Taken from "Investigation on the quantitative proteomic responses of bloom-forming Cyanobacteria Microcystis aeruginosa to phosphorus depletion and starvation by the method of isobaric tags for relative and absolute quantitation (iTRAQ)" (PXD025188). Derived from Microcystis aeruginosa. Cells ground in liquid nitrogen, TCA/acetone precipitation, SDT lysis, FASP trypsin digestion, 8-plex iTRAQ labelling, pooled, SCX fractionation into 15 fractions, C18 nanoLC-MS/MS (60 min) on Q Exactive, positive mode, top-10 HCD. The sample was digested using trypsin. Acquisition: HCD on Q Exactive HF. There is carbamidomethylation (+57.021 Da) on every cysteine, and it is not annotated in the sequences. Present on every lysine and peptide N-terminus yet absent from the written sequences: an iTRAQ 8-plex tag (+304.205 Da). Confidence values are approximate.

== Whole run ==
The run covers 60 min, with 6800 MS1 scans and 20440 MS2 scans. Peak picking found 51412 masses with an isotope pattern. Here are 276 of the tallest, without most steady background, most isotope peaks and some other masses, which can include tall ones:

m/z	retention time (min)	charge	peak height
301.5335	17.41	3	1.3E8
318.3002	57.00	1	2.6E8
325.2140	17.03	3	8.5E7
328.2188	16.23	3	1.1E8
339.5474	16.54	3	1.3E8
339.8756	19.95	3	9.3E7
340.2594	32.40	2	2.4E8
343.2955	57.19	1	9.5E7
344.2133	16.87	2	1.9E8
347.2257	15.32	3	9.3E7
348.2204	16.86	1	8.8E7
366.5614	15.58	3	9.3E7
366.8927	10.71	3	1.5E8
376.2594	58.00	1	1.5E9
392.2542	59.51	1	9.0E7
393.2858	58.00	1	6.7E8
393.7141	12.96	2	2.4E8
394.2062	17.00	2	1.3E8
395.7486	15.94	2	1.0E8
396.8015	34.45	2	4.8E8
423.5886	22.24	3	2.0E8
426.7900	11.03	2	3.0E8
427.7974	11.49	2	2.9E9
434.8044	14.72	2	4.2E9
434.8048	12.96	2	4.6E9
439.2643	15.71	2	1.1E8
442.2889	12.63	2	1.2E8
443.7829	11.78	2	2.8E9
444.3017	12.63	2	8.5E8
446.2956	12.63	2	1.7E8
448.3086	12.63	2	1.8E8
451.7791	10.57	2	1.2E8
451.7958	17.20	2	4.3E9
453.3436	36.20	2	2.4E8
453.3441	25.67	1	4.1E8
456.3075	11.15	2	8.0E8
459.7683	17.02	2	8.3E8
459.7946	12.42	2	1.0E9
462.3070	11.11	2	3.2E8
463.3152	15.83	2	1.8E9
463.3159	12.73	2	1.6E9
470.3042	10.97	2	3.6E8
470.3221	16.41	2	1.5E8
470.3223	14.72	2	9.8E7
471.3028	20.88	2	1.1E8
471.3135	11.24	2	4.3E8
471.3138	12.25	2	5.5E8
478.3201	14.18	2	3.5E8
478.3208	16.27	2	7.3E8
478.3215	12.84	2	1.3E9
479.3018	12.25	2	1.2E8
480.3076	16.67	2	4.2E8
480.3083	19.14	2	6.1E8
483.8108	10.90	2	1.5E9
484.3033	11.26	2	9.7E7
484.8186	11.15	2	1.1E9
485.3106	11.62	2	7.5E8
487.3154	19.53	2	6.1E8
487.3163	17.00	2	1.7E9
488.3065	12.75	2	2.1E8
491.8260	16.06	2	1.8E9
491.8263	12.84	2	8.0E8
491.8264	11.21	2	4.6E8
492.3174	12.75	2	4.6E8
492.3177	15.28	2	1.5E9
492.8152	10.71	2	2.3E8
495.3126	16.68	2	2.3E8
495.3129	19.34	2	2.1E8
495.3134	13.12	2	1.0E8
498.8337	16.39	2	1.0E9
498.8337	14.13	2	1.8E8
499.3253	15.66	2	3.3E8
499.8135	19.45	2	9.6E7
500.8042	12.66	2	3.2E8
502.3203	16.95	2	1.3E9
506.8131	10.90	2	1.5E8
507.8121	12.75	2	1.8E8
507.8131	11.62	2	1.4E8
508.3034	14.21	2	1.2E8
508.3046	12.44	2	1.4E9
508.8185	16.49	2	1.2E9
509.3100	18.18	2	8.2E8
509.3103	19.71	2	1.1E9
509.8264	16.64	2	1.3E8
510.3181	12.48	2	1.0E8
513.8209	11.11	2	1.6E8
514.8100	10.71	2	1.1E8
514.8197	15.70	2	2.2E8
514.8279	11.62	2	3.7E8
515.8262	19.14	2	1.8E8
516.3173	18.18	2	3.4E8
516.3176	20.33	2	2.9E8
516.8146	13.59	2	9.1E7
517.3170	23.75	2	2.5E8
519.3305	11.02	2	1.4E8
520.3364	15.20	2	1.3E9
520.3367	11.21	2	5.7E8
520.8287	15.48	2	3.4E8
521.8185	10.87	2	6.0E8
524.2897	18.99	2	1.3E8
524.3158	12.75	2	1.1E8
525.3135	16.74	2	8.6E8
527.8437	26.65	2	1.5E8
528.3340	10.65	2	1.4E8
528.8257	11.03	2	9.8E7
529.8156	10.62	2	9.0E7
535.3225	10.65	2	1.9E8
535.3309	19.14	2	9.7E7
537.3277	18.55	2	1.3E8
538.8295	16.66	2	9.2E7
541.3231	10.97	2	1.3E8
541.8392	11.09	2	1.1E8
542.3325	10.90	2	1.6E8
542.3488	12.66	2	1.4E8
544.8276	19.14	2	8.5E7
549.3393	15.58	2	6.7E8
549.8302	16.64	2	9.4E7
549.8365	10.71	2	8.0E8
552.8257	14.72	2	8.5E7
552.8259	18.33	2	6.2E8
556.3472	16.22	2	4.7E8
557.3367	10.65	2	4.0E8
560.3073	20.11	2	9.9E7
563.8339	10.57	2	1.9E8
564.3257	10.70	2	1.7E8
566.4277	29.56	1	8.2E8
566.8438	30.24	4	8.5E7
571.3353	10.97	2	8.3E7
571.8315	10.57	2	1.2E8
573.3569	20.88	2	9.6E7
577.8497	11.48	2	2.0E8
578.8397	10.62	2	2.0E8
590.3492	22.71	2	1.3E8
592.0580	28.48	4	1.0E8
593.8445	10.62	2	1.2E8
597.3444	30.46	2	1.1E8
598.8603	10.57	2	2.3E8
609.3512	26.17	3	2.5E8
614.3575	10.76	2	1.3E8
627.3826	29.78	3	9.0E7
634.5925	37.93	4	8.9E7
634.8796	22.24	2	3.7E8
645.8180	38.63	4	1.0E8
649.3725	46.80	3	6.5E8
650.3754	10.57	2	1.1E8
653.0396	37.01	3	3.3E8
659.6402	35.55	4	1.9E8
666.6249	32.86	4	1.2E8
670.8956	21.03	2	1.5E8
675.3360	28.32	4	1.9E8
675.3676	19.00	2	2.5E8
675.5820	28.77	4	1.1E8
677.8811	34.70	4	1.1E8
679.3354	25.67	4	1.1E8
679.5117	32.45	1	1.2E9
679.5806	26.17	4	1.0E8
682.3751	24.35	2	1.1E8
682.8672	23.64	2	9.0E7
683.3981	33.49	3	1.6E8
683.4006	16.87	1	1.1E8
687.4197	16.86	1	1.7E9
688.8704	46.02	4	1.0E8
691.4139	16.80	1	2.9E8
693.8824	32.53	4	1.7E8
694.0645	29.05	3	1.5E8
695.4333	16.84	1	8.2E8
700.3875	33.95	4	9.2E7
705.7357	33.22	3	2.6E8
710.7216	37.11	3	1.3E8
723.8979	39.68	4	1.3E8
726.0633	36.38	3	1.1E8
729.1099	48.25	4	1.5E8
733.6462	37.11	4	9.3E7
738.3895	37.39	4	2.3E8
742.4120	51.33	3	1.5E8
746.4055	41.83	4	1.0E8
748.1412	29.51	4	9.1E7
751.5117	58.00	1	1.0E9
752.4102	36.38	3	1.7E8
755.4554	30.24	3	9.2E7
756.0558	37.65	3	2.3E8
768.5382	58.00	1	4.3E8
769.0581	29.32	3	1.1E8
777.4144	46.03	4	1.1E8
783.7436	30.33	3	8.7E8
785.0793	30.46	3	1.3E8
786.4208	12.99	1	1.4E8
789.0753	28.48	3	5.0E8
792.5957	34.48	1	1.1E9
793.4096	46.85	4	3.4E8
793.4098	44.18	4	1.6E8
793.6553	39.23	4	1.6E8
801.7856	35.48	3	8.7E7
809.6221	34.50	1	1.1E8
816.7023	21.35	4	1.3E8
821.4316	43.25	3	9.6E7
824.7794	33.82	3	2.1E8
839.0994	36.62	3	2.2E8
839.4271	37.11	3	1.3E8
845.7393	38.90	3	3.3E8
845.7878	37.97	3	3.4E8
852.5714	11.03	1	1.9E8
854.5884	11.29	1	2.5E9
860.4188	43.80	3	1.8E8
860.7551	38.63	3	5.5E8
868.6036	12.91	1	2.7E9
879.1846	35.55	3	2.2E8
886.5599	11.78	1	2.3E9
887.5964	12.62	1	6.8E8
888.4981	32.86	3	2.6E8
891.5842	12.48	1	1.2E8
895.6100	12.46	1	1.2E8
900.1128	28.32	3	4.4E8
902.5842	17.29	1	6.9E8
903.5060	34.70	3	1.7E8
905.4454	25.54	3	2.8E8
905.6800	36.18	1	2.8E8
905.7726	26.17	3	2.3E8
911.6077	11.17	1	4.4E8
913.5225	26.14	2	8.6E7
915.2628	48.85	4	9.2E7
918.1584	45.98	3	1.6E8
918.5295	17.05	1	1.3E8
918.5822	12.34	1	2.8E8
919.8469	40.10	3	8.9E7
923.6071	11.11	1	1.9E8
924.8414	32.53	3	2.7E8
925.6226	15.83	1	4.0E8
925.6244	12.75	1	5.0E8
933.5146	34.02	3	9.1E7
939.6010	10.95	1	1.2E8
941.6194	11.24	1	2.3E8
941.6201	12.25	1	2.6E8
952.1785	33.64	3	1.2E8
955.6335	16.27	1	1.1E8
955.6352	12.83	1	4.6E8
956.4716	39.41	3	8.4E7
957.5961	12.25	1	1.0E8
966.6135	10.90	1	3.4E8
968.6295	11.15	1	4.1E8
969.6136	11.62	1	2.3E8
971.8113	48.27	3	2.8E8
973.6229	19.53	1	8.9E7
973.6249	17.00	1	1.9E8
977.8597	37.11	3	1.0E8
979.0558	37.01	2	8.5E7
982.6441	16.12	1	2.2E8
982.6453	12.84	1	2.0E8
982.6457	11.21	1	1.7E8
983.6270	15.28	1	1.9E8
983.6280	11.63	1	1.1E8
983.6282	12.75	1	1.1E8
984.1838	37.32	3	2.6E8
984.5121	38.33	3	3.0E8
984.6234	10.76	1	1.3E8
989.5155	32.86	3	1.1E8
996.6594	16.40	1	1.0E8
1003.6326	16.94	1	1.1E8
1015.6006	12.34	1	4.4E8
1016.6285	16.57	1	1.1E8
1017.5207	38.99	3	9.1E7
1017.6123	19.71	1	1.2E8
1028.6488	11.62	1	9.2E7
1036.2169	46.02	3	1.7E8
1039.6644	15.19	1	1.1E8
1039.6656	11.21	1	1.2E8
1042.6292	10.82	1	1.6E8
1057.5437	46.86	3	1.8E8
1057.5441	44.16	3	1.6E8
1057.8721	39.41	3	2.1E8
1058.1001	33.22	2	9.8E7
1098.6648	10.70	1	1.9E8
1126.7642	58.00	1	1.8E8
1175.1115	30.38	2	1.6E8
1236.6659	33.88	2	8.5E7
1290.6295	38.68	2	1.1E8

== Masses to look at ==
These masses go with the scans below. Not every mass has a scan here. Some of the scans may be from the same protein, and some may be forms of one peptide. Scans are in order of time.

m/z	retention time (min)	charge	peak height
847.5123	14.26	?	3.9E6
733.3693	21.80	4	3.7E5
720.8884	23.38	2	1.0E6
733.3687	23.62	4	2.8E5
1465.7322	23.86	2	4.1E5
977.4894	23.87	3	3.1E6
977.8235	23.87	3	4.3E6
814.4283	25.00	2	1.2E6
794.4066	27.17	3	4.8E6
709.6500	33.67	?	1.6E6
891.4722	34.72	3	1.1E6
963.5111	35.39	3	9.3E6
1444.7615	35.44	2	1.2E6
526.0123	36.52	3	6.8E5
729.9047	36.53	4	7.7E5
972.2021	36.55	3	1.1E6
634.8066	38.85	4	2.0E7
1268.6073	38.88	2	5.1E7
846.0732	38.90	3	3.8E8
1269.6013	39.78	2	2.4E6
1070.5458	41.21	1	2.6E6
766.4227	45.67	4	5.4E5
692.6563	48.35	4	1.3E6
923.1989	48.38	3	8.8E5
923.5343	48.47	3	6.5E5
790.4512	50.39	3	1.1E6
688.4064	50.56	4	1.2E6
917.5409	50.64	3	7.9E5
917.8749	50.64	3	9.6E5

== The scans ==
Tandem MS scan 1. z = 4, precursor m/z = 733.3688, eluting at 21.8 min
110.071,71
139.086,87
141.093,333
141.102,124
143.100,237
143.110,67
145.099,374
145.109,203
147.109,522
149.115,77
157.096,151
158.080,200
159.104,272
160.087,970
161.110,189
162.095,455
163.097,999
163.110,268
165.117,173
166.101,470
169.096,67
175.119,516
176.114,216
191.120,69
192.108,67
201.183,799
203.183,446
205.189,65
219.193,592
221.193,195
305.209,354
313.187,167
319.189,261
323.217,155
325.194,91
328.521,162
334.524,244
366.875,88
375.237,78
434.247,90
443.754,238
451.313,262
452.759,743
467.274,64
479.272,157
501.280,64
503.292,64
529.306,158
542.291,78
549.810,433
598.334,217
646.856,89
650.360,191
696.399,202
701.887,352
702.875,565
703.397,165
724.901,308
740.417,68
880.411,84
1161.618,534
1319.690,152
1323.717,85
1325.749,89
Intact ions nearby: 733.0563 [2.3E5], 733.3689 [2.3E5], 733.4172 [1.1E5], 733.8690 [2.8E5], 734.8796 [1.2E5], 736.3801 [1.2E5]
Candidate sequences:
* GSTRPTPPPPVSQTDNNDDFQVTR: 0.90
Peak assignments: y1 = 175.12, intact tag = 305.21, y3 = 375.24, b6-H2O++ = 443.75, b6++ = 452.76, b7++ = 501.28, y4 = 503.29, b8++ = 549.81, b9++ = 598.33, b10++ = 646.86, y5 = 650.36, b11++ = 696.40, y7 = 880.41

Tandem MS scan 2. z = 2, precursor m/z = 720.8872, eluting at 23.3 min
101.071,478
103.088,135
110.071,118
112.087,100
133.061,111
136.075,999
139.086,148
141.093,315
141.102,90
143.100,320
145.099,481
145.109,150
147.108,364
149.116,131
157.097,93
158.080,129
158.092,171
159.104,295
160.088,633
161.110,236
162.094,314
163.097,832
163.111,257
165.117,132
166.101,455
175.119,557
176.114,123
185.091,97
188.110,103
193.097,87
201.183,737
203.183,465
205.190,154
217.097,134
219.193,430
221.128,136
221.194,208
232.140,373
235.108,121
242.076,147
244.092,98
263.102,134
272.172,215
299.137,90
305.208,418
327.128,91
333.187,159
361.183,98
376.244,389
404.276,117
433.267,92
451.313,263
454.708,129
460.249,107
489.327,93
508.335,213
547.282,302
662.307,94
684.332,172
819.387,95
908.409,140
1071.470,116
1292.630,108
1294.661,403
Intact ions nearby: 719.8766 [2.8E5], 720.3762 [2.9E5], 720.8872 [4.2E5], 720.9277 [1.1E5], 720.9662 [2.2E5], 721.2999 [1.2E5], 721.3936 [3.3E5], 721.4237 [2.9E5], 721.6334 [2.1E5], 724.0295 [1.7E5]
Candidate sequences:
* AFVAGATGETGR: 0.90
Peak assignments: Imm-R-NH3 = 112.09, y1-NH3 = 158.09, y1 = 175.12, y2 = 232.14, y3 = 333.19, b1 = 376.24, y9 = 819.39

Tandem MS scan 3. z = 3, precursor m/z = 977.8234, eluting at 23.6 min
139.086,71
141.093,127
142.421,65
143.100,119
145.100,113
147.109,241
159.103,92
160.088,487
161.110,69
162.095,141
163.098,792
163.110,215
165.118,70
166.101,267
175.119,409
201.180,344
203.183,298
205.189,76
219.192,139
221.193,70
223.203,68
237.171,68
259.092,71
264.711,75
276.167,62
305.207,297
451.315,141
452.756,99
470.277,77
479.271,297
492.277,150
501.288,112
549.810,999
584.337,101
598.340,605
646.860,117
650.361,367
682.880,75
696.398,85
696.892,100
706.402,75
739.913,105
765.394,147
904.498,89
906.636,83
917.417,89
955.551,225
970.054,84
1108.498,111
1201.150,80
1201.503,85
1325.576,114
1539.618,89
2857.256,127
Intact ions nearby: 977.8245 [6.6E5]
Candidate sequences:
* GSTRPTPPPPVSQTDNNDDFQVTR isolated at M+1: 0.95
Peak assignments: y1 = 175.12, y2 = 276.17, b6++ = 452.76, b7-H2O++ = 492.28, b7++ = 501.29, b8++ = 549.81, b9++ = 598.34, b10++ = 646.86, y5 = 650.36, b11++ = 696.40, b4 = 706.40, b12++ = 739.91, y6 = 765.39, b6 = 904.50, y9 = 1108.50

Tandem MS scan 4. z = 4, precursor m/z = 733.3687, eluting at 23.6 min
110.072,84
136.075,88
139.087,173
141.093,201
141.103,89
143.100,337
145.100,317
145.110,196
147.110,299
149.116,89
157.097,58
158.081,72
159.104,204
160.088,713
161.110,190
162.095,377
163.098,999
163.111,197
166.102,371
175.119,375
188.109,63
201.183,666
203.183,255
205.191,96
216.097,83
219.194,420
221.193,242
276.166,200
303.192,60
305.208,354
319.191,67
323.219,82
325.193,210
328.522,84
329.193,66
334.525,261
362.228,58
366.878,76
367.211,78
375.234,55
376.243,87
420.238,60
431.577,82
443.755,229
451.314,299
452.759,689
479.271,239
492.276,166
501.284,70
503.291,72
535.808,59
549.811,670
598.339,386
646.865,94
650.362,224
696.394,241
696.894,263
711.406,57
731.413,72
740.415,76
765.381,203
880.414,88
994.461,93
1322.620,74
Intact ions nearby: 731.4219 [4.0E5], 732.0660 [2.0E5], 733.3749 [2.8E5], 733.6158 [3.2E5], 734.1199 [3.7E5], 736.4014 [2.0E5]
The same precursor as scan 1, but 2 min later. The peaks in common include that scan's b9++, b10++, b11++, y1, y3, y4, y5 and y7.
Candidate sequences:
* GSTRPTPPPPVSQTDNNDDFQVTR: 0.99
Peak assignments: y1 = 175.12, y2 = 276.17, b1 = 362.23, y3 = 375.23, b6-H2O++ = 443.76, b6++ = 452.76, b7-H2O++ = 492.28, b7++ = 501.28, y4 = 503.29, b8++ = 549.81, b9++ = 598.34, b10++ = 646.87, y5 = 650.36, b11++ = 696.39, b11++ 13C = 696.89, y6 = 765.38, y7 = 880.41, y8 = 994.46

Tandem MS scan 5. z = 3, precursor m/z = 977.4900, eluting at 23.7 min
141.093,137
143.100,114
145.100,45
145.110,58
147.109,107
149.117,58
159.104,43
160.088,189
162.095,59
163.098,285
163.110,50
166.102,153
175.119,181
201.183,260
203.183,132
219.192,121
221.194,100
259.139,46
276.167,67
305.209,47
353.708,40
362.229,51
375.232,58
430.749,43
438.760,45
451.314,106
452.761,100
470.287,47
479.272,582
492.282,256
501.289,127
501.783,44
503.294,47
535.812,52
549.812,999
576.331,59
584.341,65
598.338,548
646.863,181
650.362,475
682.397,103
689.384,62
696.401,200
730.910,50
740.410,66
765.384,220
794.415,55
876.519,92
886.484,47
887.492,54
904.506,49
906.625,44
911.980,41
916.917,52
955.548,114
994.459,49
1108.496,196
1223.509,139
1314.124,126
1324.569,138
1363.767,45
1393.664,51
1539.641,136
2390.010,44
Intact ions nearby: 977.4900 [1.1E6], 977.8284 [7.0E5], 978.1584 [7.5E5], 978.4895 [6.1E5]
The same neutral mass as scan 1, in a different charge state, but 2 min later. Shared peaks include scan 1's b8++, b9++, b10++, b11++, y1, y3, y4 and y5.
Candidate sequences:
* GSTRPTPPPPVSQTDNNDDFQVTR: 0.99
Peak assignments: y1 = 175.12, y2-NH3 = 259.14, y2 = 276.17, intact tag = 305.21, b4++ = 353.71, b1 = 362.23, y3 = 375.23, b6++ = 452.76, b7-H2O++ = 492.28, b7++ = 501.29, y4 = 503.29, b8++ = 549.81, b9++ = 598.34, b10++ = 646.86, y5 = 650.36, b4-NH3 = 689.38, b11++ = 696.40, b12-H2O++ = 730.91, y6 = 765.38, a6 = 876.52, b6-NH3 = 887.49, b6 = 904.51, b15++ = 911.98, y16++ = 916.92, y8 = 994.46, y9 = 1108.50, y10 = 1223.51, y11 = 1324.57, y13 = 1539.64

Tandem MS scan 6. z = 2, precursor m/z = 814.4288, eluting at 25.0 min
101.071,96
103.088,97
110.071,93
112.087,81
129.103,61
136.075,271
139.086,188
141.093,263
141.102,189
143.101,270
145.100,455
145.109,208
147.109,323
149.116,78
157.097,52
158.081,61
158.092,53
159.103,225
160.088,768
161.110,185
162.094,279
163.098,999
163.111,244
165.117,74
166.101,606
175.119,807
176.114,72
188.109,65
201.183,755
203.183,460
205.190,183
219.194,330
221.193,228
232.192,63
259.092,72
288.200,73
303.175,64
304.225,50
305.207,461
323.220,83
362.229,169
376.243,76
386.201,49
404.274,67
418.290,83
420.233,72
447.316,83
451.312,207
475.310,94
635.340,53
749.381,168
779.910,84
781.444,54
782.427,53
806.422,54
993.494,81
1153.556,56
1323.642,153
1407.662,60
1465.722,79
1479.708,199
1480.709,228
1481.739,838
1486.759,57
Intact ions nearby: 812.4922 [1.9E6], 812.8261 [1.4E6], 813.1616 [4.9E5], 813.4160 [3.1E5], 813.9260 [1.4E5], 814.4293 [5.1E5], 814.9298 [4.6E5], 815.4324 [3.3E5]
Candidate sequences:
* GLCGGYNTNVIR: 0.99
Peak assignments: Imm-R-NH3 = 112.09, Imm-Y = 136.08, y1-NH3 = 158.09, y1 = 175.12, y2 = 288.20, intact tag = 305.21, b1 = 362.23, a2 = 447.32, b2 = 475.31, b3 = 635.34, b5 = 749.38, y9 = 993.49, b10-NH3 = 1323.64

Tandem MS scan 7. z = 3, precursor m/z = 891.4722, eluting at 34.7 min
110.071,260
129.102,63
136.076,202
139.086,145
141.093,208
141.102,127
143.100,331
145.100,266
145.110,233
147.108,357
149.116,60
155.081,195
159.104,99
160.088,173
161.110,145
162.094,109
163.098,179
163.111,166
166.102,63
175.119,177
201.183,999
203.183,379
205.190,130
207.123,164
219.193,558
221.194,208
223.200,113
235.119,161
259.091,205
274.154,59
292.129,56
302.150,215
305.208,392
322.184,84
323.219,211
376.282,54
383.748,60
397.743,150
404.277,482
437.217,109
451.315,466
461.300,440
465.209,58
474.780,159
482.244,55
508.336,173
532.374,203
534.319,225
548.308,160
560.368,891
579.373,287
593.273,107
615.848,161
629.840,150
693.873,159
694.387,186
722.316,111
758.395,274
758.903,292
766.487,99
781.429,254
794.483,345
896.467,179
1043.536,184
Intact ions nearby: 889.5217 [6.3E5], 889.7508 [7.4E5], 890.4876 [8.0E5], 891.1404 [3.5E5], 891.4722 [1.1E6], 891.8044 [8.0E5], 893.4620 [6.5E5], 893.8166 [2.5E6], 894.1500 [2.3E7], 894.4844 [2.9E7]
Candidate sequences:
* VGVPHPGFYQEIFN(deam)SDAGK isolated at M+1: 0.90
Peak assignments: Imm-H = 110.07, Imm-Y = 136.08, internal PGF = 302.15, intact tag = 305.21, a1 = 376.28, b5++ = 397.74, b1 = 404.28, y1 = 451.32, b2 = 461.30, internal PGFY = 465.21, b7++ = 474.78, y2 = 508.34, a3 = 532.37, b8++ = 548.31, b3 = 560.37, y3 = 579.37, internal PGFYQ = 593.27, b9++ = 629.84, b10++ = 693.87, b11++ = 758.40, b11++ 13C = 758.90, a5 = 766.49, y5 = 781.43, b5 = 794.48, y6 = 896.47, y7 = 1043.54

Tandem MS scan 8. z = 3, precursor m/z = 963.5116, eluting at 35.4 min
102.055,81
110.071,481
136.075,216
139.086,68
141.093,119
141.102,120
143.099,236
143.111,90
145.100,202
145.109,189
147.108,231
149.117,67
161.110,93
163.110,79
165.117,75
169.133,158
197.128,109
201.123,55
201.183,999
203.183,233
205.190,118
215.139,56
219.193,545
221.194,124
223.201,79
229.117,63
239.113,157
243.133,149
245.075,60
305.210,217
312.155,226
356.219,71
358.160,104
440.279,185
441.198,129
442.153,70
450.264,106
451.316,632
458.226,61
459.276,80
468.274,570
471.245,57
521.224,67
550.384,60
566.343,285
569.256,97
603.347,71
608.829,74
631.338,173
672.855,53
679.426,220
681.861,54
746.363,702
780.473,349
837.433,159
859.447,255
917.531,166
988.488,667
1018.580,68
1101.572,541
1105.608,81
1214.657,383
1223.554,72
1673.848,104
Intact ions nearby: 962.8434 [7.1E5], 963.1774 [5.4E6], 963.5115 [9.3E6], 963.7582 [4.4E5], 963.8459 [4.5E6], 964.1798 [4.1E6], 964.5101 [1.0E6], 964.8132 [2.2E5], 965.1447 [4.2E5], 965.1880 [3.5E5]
Candidate sequences:
* YYDIELLPVDEQSTHTIDK isolated at M+1: 0.99
Peak assignments: Imm-E = 102.06, Imm-H = 110.07, Imm-Y = 136.08, internal PV-CO = 169.13, internal PV = 197.13, internal DI-CO = 201.12, internal TI = 215.14, internal DI = 229.12, internal TH = 239.11, internal IE = 243.13, internal DE = 245.08, intact tag = 305.21, internal PVD = 312.16, internal IEL = 356.22, internal DIE = 358.16, a1 = 440.28, internal PVDE = 441.20, y5-H2O++ = 450.26, y1 = 451.32, b1 = 468.27, internal DIEL = 471.25, internal YDIE = 521.22, y2 = 566.34, internal PVDEQ = 569.26, a2 = 603.35, y8-NH3++ = 608.83, b2 = 631.34, y9-H2O++ = 672.86, y3 = 679.43, y9++ = 681.86, b3 = 746.36, y4 = 780.47, y12++ = 837.43, b4 = 859.45, y5 = 917.53, b5 = 988.49, y6 = 1018.58, b6 = 1101.57, y7 = 1105.61, b7 = 1214.66, y12 = 1673.85

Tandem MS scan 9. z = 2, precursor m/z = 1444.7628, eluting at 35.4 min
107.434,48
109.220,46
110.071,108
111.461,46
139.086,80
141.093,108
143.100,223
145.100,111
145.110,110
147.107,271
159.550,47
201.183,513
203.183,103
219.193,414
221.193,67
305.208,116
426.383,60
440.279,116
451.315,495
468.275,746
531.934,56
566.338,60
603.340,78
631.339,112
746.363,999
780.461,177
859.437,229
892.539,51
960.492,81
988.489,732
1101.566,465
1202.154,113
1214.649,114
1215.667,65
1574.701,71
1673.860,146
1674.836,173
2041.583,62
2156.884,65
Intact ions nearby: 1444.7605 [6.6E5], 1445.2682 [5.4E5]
Candidate sequences:
* YYDIELLPVDEQSTHTIDK isolated at M+1: 0.98
Peak assignments: Imm-H = 110.07, intact tag = 305.21, a1 = 440.28, y1 = 451.32, b1 = 468.28, y2 = 566.34, a2 = 603.34, b2 = 631.34, b3 = 746.36, y4 = 780.46, b4 = 859.44, a5 = 960.49, b5 = 988.49, b6 = 1101.57, b7 = 1214.65, y8-H2O = 1215.67, y12 = 1673.86

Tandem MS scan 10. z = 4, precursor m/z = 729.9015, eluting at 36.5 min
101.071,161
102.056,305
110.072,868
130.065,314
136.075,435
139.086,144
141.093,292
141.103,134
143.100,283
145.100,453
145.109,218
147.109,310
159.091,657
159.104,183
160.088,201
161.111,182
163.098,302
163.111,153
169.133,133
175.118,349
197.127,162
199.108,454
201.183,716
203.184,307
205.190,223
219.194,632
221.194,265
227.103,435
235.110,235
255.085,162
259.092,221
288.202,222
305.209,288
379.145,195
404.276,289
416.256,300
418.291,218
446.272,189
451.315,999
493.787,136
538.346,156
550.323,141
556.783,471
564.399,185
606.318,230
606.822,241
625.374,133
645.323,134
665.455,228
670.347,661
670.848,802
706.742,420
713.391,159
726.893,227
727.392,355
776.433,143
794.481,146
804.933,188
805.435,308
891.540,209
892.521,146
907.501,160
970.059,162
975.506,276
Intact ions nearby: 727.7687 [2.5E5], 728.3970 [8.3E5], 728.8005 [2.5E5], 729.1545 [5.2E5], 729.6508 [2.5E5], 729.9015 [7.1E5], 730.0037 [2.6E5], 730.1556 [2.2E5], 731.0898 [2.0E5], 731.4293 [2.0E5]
Candidate sequences:
* QENDALHVQIVGVWEPETLK isolated at M+3: 0.98
Peak assignments: Imm-Q = 101.07, Imm-E = 102.06, Imm-H = 110.07, Imm-W = 159.09, intact tag = 305.21, y5++ = 446.27, y1 = 451.32, b7++ = 556.78, y2 = 564.40, b8++ = 606.32, b8++ 13C = 606.82, y3 = 665.46, b9++ = 670.35, b9++ 13C = 670.85, b10++ = 726.89, b10++ 13C = 727.39, b11++ = 776.43, y4 = 794.48, b12++ = 804.93, b12++ 13C = 805.44, y5 = 891.54, y13-H2O++ = 892.52, y14++ = 970.06, b6 = 975.51

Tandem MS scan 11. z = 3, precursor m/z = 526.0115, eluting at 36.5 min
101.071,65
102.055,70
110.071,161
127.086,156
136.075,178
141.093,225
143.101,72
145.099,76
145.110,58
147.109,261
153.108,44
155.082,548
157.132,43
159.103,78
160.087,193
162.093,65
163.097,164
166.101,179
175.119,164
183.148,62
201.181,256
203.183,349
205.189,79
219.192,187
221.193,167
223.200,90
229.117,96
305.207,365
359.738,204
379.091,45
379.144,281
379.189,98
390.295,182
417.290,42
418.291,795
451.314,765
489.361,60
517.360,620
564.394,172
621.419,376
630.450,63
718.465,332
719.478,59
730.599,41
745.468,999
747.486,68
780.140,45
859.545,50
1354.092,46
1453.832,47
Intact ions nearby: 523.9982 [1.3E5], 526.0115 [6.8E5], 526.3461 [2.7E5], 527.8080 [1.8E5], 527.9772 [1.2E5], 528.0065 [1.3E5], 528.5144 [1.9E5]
Candidate sequences:
* IVIDLPGIK: 0.99
Peak assignments: internal PG-CO = 127.09, internal PG = 155.08, internal ID = 229.12, intact tag = 305.21, y4++ = 359.74, a1 = 390.30, b1 = 418.29, y1 = 451.31, a2 = 489.36, b2 = 517.36, y2 = 564.39, y3 = 621.42, b3 = 630.45, y4 = 718.47, b4 = 745.47

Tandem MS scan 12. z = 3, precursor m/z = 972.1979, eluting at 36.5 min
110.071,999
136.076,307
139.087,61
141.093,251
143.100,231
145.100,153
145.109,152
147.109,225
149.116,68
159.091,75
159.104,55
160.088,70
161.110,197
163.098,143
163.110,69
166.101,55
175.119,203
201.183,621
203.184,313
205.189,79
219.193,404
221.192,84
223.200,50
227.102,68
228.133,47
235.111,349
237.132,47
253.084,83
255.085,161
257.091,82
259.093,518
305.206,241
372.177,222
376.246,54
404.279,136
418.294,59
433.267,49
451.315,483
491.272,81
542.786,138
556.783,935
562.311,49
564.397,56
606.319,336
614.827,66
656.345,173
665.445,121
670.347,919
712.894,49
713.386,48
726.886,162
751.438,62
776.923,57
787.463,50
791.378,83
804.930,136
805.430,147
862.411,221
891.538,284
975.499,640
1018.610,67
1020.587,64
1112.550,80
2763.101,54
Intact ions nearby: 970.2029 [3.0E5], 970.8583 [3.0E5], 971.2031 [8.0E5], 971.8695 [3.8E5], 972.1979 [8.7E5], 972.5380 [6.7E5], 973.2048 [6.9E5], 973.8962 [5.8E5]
Candidate sequences:
* QENDALHVQIVGVWEPETLK isolated at M+1: 0.99
Peak assignments: Imm-H = 110.07, Imm-W = 159.09, internal EP = 227.10, internal VQ = 228.13, internal HV = 237.13, b1 = 433.27, y1 = 451.32, b7++ = 556.78, b2 = 562.31, y2 = 564.40, b8++ = 606.32, y3 = 665.45, b9++ = 670.35, b10++ = 726.89, b4 = 791.38, b12++ = 804.93, b12++ 13C = 805.43, b5 = 862.41, y5 = 891.54, b6 = 975.50, y6 = 1020.59, b7 = 1112.55

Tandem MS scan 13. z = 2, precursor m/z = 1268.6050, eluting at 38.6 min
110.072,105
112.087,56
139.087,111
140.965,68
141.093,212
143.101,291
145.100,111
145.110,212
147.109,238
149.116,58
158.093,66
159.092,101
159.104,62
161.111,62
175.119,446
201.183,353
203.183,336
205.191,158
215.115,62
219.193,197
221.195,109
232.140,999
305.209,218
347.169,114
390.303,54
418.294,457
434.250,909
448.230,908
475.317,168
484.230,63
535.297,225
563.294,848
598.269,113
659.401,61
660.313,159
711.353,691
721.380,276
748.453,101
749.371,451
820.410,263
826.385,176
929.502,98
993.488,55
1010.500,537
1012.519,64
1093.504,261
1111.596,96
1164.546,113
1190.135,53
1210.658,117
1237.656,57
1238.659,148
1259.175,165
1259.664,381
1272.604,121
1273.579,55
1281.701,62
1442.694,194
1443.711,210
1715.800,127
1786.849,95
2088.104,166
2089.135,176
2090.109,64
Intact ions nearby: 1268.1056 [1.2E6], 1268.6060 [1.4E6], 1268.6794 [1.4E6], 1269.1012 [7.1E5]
Candidate sequences:
* EEWAGTDAVFDAIDINHDGR isolated at M+1: 0.99
Peak assignments: Imm-H = 110.07, Imm-R-NH3 = 112.09, y1-NH3 = 158.09, Imm-W = 159.09, y1 = 175.12, y2-NH3 = 215.12, y2 = 232.14, y3 = 347.17, b1 = 434.25, y4 = 484.23, a2 = 535.30, b2 = 563.29, y5 = 598.27, y6 = 711.35, a3 = 721.38, b3 = 749.37, b4 = 820.41, y7 = 826.39, y9-NH3 = 993.49, y9 = 1010.50, b7 = 1093.50, b8 = 1164.55, y11 = 1272.60, y13 = 1442.69, y16 = 1715.80, y17 = 1786.85

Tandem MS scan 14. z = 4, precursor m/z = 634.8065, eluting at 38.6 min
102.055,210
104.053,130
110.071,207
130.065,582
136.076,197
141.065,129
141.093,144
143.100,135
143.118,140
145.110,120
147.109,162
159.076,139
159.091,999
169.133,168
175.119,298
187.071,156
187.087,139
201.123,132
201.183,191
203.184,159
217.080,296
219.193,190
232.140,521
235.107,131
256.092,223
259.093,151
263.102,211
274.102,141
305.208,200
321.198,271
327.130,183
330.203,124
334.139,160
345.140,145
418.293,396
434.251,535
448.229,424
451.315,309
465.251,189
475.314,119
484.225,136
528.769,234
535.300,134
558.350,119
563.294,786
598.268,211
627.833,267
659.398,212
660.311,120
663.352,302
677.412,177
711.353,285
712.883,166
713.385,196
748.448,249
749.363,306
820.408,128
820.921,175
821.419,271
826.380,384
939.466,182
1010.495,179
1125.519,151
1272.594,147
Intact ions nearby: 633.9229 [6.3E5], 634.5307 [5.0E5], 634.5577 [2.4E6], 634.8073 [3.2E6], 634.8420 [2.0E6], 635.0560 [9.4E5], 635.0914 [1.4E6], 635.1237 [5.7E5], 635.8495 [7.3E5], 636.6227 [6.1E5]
Candidate sequences:
* EEWAGTDAVFDAIDINHDGR isolated at M+1: 0.99
Peak assignments: Imm-E = 102.06, Imm-H = 110.07, Imm-W = 159.09, y1 = 175.12, y2 = 232.14, internal GTD-H2O = 256.09, internal GTD = 274.10, internal FDA = 334.14, internal AGTD = 345.14, b1 = 434.25, y4 = 484.23, a2 = 535.30, b2 = 563.29, y5 = 598.27, y6 = 711.35, b3 = 749.36, b4 = 820.41, y7 = 826.38, y8 = 939.47, y9 = 1010.50, y10 = 1125.52, y11 = 1272.59

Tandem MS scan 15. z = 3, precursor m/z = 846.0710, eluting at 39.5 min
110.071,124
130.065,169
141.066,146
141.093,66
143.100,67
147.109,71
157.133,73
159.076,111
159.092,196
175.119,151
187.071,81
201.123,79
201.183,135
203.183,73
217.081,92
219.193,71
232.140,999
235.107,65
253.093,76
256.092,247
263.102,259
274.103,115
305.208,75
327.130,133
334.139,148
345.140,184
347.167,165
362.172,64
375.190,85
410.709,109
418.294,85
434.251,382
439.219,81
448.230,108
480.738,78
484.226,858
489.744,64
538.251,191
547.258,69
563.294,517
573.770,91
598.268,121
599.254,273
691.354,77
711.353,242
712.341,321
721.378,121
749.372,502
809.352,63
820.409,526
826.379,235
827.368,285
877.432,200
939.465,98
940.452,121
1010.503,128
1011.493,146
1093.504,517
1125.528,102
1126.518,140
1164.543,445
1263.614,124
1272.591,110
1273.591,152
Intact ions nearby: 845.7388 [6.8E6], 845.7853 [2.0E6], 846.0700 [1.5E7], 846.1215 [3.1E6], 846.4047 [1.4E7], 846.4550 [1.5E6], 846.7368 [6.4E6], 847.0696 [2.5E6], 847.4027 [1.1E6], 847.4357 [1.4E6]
Candidate sequences:
* EEWAGTDAVFDAIDINHDGR isolated at M+1: 0.99
Peak assignments: Imm-H = 110.07, internal GT-H2O = 141.07, internal GT = 159.08, Imm-W = 159.09, y1 = 175.12, internal DA = 187.07, internal TD = 217.08, y2 = 232.14, internal FD-CO = 235.11, internal HD = 253.09, internal GTD-H2O = 256.09, internal FD = 263.10, internal GTD = 274.10, internal FDA = 334.14, internal AGTD = 345.14, y3 = 347.17, internal VFD = 362.17, b1 = 434.25, y4 = 484.23, b2 = 563.29, y5 = 598.27, y6 = 711.35, a3 = 721.38, b3 = 749.37, y7-NH3 = 809.35, b4 = 820.41, y7 = 826.38, b5 = 877.43, y8 = 939.47, y9 = 1010.50, b7 = 1093.50, y10 = 1125.53, b8 = 1164.54, b9 = 1263.61, y11 = 1272.59, y11 13C = 1273.59

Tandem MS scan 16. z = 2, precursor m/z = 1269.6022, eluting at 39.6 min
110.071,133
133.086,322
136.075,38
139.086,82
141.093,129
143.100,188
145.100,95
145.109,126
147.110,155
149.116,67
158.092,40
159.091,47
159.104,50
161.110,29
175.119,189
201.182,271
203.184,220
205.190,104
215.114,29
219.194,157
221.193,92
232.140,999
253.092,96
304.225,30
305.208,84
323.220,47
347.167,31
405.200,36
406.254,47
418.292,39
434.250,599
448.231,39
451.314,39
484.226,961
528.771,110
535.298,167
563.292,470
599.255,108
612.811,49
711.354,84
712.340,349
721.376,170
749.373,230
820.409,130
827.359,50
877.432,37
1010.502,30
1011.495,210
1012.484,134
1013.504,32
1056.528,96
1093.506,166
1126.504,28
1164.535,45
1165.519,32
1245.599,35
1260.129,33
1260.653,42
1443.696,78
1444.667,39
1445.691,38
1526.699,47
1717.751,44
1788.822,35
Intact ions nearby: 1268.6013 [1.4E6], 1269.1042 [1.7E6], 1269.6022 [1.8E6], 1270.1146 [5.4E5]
Candidate sequences:
* EEWAGTDAVFDAIDIN(deam)HDGR isolated at M+2: 0.90
Peak assignments: Imm-H = 110.07, y1-NH3 = 158.09, Imm-W = 159.09, y1 = 175.12, y2-NH3 = 215.11, y2 = 232.14, internal N(deam)H = 253.09, y3 = 347.17, a1 = 406.25, b1 = 434.25, y4 = 484.23, a2 = 535.30, b2 = 563.29, y5 = 599.26, y6 = 712.34, a3 = 721.38, b3 = 749.37, b4 = 820.41, y7 = 827.36, b5 = 877.43, y9 = 1011.50, b7 = 1093.51, y10 = 1126.50, b8 = 1164.54, b9-H2O = 1245.60, y13 = 1443.70

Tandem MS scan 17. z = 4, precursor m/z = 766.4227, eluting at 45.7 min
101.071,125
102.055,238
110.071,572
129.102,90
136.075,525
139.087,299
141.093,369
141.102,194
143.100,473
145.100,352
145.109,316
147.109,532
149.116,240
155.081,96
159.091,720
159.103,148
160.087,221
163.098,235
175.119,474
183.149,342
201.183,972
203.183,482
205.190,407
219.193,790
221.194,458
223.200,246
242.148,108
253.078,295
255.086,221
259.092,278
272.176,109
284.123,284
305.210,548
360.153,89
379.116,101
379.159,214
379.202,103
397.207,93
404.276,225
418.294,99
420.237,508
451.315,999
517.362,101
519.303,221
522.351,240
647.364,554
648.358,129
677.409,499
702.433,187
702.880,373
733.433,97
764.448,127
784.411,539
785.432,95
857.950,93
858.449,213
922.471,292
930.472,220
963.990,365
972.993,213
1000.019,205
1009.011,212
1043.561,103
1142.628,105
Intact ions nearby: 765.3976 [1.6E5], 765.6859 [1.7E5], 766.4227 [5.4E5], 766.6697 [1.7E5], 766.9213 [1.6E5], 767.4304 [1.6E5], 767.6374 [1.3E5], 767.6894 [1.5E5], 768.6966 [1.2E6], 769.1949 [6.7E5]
Candidate sequences:
* VLTDDRTVAEYFETAVIAGANAK: 0.99
Peak assignments: Imm-E = 102.06, Imm-Y = 136.08, internal IAG = 242.15, intact tag = 305.21, b1 = 404.28, y1 = 451.32, b2 = 517.36, y2 = 522.35, b10++ = 702.88, b4 = 733.43, y5 = 764.45, b11++ = 784.41, b12++ = 857.95, b13++ = 922.47, b14-H2O++ = 963.99, b14++ = 972.99

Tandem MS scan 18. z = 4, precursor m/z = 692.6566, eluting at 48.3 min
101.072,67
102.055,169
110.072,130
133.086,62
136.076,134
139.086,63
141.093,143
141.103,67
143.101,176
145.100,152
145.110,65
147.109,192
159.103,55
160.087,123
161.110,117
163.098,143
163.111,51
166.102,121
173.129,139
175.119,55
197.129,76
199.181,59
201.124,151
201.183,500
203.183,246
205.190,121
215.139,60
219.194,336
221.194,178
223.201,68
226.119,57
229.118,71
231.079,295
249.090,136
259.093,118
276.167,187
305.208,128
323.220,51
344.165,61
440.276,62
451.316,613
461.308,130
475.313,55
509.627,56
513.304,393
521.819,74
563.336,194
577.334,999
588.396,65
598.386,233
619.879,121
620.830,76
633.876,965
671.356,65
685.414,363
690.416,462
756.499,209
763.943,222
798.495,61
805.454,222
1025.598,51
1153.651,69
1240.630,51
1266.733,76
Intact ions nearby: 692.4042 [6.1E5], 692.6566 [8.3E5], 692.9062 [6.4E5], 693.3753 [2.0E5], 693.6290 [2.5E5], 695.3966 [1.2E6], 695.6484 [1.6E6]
Candidate sequences:
* RPVVPGDQLIM(ox)TVELLSFK isolated at M+1: 0.99
Peak assignments: Imm-Q = 101.07, Imm-E = 102.06, internal TV-CO = 173.13, internal PV = 197.13, internal TV = 201.12, internal VE = 229.12, internal M(ox)T-H2O = 231.08, internal M(ox)T = 249.09, y1 = 451.32, b1 = 461.31, b7++ = 513.30, b8++ = 577.33, y2 = 598.39, b9++ = 633.88, y3 = 685.41, b10++ = 690.42, b4 = 756.50, b11++ = 763.94, y4 = 798.50, b12-H2O++ = 805.45, b7 = 1025.60, b8 = 1153.65, b9 = 1266.73

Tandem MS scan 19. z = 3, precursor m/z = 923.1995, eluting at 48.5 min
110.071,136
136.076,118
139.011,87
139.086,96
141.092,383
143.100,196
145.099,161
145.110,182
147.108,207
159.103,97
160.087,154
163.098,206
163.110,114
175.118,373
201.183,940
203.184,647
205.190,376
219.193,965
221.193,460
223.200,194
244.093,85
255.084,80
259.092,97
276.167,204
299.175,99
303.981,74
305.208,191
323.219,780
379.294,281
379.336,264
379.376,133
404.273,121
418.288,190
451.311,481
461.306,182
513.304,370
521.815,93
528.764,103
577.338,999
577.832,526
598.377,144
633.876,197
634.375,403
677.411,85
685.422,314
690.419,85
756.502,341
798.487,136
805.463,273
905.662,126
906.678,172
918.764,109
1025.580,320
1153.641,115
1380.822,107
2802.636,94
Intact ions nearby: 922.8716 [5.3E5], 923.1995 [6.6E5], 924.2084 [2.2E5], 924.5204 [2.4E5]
Candidate sequences:
* RPVVPGDQLIM(ox)TVELLSFK isolated at M+1: 0.95
Peak assignments: y1 = 451.31, b1 = 461.31, b7++ = 513.30, b8++ = 577.34, y2 = 598.38, b9++ = 633.88, b9++ 13C = 634.38, y3 = 685.42, b10++ = 690.42, b4 = 756.50, y4 = 798.49, b12-H2O++ = 805.46, b8 = 1153.64

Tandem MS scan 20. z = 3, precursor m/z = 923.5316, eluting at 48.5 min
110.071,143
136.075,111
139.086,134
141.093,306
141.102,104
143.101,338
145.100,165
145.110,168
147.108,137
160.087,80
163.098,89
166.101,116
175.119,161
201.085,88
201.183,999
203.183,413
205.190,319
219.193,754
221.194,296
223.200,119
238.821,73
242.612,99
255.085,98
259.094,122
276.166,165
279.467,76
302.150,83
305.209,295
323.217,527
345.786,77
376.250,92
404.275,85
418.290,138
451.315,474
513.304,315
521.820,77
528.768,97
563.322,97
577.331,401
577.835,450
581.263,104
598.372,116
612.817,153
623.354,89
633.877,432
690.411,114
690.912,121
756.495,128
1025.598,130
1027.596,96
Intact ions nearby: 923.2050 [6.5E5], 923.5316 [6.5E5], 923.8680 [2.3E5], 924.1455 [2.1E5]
Candidate sequences:
* RPVVPGDQLIM(ox)TVELLSFK isolated at M+2: 0.65
Peak assignments: intact tag = 305.21, y1 = 451.32, b7++ = 513.30, b8++ = 577.33, b8++ 13C = 577.84, b9++ = 633.88, b10++ = 690.41, b10++ 13C = 690.91, b4 = 756.50, b7 = 1025.60

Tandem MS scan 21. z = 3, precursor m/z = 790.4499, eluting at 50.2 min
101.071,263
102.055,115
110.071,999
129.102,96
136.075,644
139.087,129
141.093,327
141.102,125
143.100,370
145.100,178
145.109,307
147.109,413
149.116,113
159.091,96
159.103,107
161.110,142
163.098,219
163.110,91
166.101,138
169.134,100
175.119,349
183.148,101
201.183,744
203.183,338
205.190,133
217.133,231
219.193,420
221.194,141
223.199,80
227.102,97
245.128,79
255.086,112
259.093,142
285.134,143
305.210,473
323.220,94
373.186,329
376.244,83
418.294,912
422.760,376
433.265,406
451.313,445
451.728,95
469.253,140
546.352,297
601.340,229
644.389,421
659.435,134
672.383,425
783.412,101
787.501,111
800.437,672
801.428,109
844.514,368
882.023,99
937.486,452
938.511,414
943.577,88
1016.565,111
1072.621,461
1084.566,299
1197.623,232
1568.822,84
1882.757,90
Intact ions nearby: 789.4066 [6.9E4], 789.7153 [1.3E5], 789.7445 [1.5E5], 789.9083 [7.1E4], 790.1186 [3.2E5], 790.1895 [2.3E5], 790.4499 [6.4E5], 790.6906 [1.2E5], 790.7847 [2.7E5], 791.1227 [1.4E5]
Candidate sequences:
* QLLQGVEVLFHQAAQAGVR isolated at M+1: 0.99
Peak assignments: Imm-Q = 101.07, Imm-E = 102.06, Imm-H = 110.07, y1 = 175.12, intact tag = 305.21, b1 = 433.27, y9++ = 469.25, b2 = 546.35, y6 = 601.34, b3 = 659.44, y7 = 672.38, y8-NH3 = 783.41, b4 = 787.50, y8 = 800.44, b5 = 844.51, y9 = 937.49, b6 = 943.58, b7 = 1072.62, y10 = 1084.57

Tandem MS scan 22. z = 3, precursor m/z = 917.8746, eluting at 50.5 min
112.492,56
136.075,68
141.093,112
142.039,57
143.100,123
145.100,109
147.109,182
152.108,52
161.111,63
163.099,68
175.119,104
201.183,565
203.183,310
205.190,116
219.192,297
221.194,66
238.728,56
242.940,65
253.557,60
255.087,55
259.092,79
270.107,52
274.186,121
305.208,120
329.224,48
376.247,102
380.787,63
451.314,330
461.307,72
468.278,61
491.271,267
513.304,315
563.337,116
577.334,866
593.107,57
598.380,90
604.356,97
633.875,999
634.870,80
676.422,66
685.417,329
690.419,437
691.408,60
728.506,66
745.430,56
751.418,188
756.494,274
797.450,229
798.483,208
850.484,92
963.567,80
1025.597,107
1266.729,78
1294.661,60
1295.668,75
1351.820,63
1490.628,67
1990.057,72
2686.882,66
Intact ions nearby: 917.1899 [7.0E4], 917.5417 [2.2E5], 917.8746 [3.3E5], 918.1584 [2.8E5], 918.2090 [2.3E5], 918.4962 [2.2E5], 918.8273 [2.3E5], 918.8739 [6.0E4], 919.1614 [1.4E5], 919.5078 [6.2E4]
Candidate sequences:
* RPVVPGDQLIMTVELLSFK isolated at M+1: 0.99
Peak assignments: internal PGD = 270.11, intact tag = 305.21, b3++ = 329.22, y1 = 451.31, b1 = 461.31, b7++ = 513.30, b8++ = 577.33, y2 = 598.38, b9++ = 633.88, y3 = 685.42, b10++ = 690.42, a4 = 728.51, b4 = 756.49, b12-H2O++ = 797.45, y4 = 798.48, b7 = 1025.60, b9 = 1266.73

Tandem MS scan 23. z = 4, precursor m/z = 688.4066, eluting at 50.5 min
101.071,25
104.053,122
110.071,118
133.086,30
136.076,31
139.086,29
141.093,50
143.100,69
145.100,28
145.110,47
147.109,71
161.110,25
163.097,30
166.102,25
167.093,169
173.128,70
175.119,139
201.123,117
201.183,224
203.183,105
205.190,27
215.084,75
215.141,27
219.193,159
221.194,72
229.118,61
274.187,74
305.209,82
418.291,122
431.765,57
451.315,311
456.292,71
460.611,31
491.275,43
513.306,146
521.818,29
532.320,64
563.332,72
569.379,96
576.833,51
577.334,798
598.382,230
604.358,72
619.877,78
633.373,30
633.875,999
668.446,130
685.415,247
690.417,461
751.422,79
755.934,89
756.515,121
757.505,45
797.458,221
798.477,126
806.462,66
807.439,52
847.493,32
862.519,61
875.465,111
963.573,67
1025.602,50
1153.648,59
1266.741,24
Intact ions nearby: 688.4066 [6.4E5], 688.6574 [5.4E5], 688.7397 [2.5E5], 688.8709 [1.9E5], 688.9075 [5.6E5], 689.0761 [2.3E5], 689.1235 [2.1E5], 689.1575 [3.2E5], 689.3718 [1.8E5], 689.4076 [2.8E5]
Candidate sequences:
* RPVVPGDQLIMTVELLSFK: 0.99
Peak assignments: Imm-Q = 101.07, Imm-M = 104.05, internal TV-CO = 173.13, internal TV = 201.12, internal VE = 229.12, intact tag = 305.21, y1 = 451.32, y5++ = 456.29, b7++ = 513.31, b8++ = 577.33, y2 = 598.38, b9++ = 633.88, y3 = 685.42, b10++ = 690.42, b11++ = 755.93, b12-H2O++ = 797.46, b12++ = 806.46, b13-NH3++ = 847.49, b7 = 1025.60, b8 = 1153.65, b9 = 1266.74

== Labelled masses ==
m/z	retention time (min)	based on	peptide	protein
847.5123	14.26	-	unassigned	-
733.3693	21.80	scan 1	GSTRPTPPPPVSQTDNNDDFQVTR	N-acetylmuramoyl-L-alanine amidase (B0JGW4)
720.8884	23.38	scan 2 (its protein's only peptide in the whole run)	AFVAGATGETGR	3-beta hydroxysteroid dehydrogenase/isomerase (B0JH27) (rests on one peptide)
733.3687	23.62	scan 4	GSTRPTPPPPVSQTDNNDDFQVTR	N-acetylmuramoyl-L-alanine amidase (B0JGW4)
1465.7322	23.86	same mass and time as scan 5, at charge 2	GSTRPTPPPPVSQTDNNDDFQVTR	N-acetylmuramoyl-L-alanine amidase (B0JGW4)
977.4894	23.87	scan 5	GSTRPTPPPPVSQTDNNDDFQVTR	N-acetylmuramoyl-L-alanine amidase (B0JGW4)
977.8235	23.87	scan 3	GSTRPTPPPPVSQTDNNDDFQVTR isolated at M+1	N-acetylmuramoyl-L-alanine amidase (B0JGW4)
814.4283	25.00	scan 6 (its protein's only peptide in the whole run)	GLCGGYNTNVIR	atpG (rests on one peptide)
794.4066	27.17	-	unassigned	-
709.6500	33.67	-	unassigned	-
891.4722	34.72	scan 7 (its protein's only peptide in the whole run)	VGVPHPGFYQEIFN(deam)SDAGK isolated at M+1	glgB (rests on one peptide)
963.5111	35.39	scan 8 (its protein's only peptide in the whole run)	YYDIELLPVDEQSTHTIDK isolated at M+1	rplU (rests on one peptide)
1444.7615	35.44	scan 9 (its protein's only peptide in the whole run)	YYDIELLPVDEQSTHTIDK isolated at M+1	rplU (rests on one peptide)
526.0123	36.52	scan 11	IVIDLPGIK	N-acetylmuramoyl-L-alanine amidase (B0JGW4)
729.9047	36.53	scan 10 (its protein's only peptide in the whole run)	QENDALHVQIVGVWEPETLK isolated at M+3	Uncharacterized protein (B0JHJ1) (rests on one peptide)
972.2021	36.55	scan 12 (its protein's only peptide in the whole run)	QENDALHVQIVGVWEPETLK isolated at M+1	Uncharacterized protein (B0JHJ1) (rests on one peptide)
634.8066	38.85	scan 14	EEWAGTDAVFDAIDINHDGR isolated at M+1	tal
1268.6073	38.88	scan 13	EEWAGTDAVFDAIDINHDGR isolated at M+1	tal
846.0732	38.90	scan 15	EEWAGTDAVFDAIDINHDGR isolated at M+1	tal
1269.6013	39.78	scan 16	EEWAGTDAVFDAIDIN(deam)HDGR isolated at M+2	tal
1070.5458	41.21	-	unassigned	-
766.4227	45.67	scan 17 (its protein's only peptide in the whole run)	VLTDDRTVAEYFETAVIAGANAK	gatB (rests on one peptide)
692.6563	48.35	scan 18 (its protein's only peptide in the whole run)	RPVVPGDQLIM(ox)TVELLSFK isolated at M+1	fabZ (rests on one peptide)
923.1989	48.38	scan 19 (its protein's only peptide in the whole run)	RPVVPGDQLIM(ox)TVELLSFK isolated at M+1	fabZ (rests on one peptide)
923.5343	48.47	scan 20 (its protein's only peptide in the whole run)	RPVVPGDQLIM(ox)TVELLSFK isolated at M+2 (uncertain)	fabZ, if the peptide is right (rests on one peptide)
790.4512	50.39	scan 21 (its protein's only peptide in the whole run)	QLLQGVEVLFHQAAQAGVR isolated at M+1	NAD-dependent epimerase/dehydratase (B0JTQ3) (rests on one peptide)
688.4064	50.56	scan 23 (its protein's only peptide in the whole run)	RPVVPGDQLIMTVELLSFK	fabZ (rests on one peptide)
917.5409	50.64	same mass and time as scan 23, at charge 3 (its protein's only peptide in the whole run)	RPVVPGDQLIMTVELLSFK	fabZ (rests on one peptide)
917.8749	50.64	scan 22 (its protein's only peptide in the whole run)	RPVVPGDQLIMTVELLSFK isolated at M+1	fabZ (rests on one peptide)

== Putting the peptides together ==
- Scans 1, 3, 4, 5 and 11: 2 peptides of N-acetylmuramoyl-L-alanine amidase (MAE_55580, B0JGW4). These scans cover residues 58-66 and 149-172 of its 632 residues.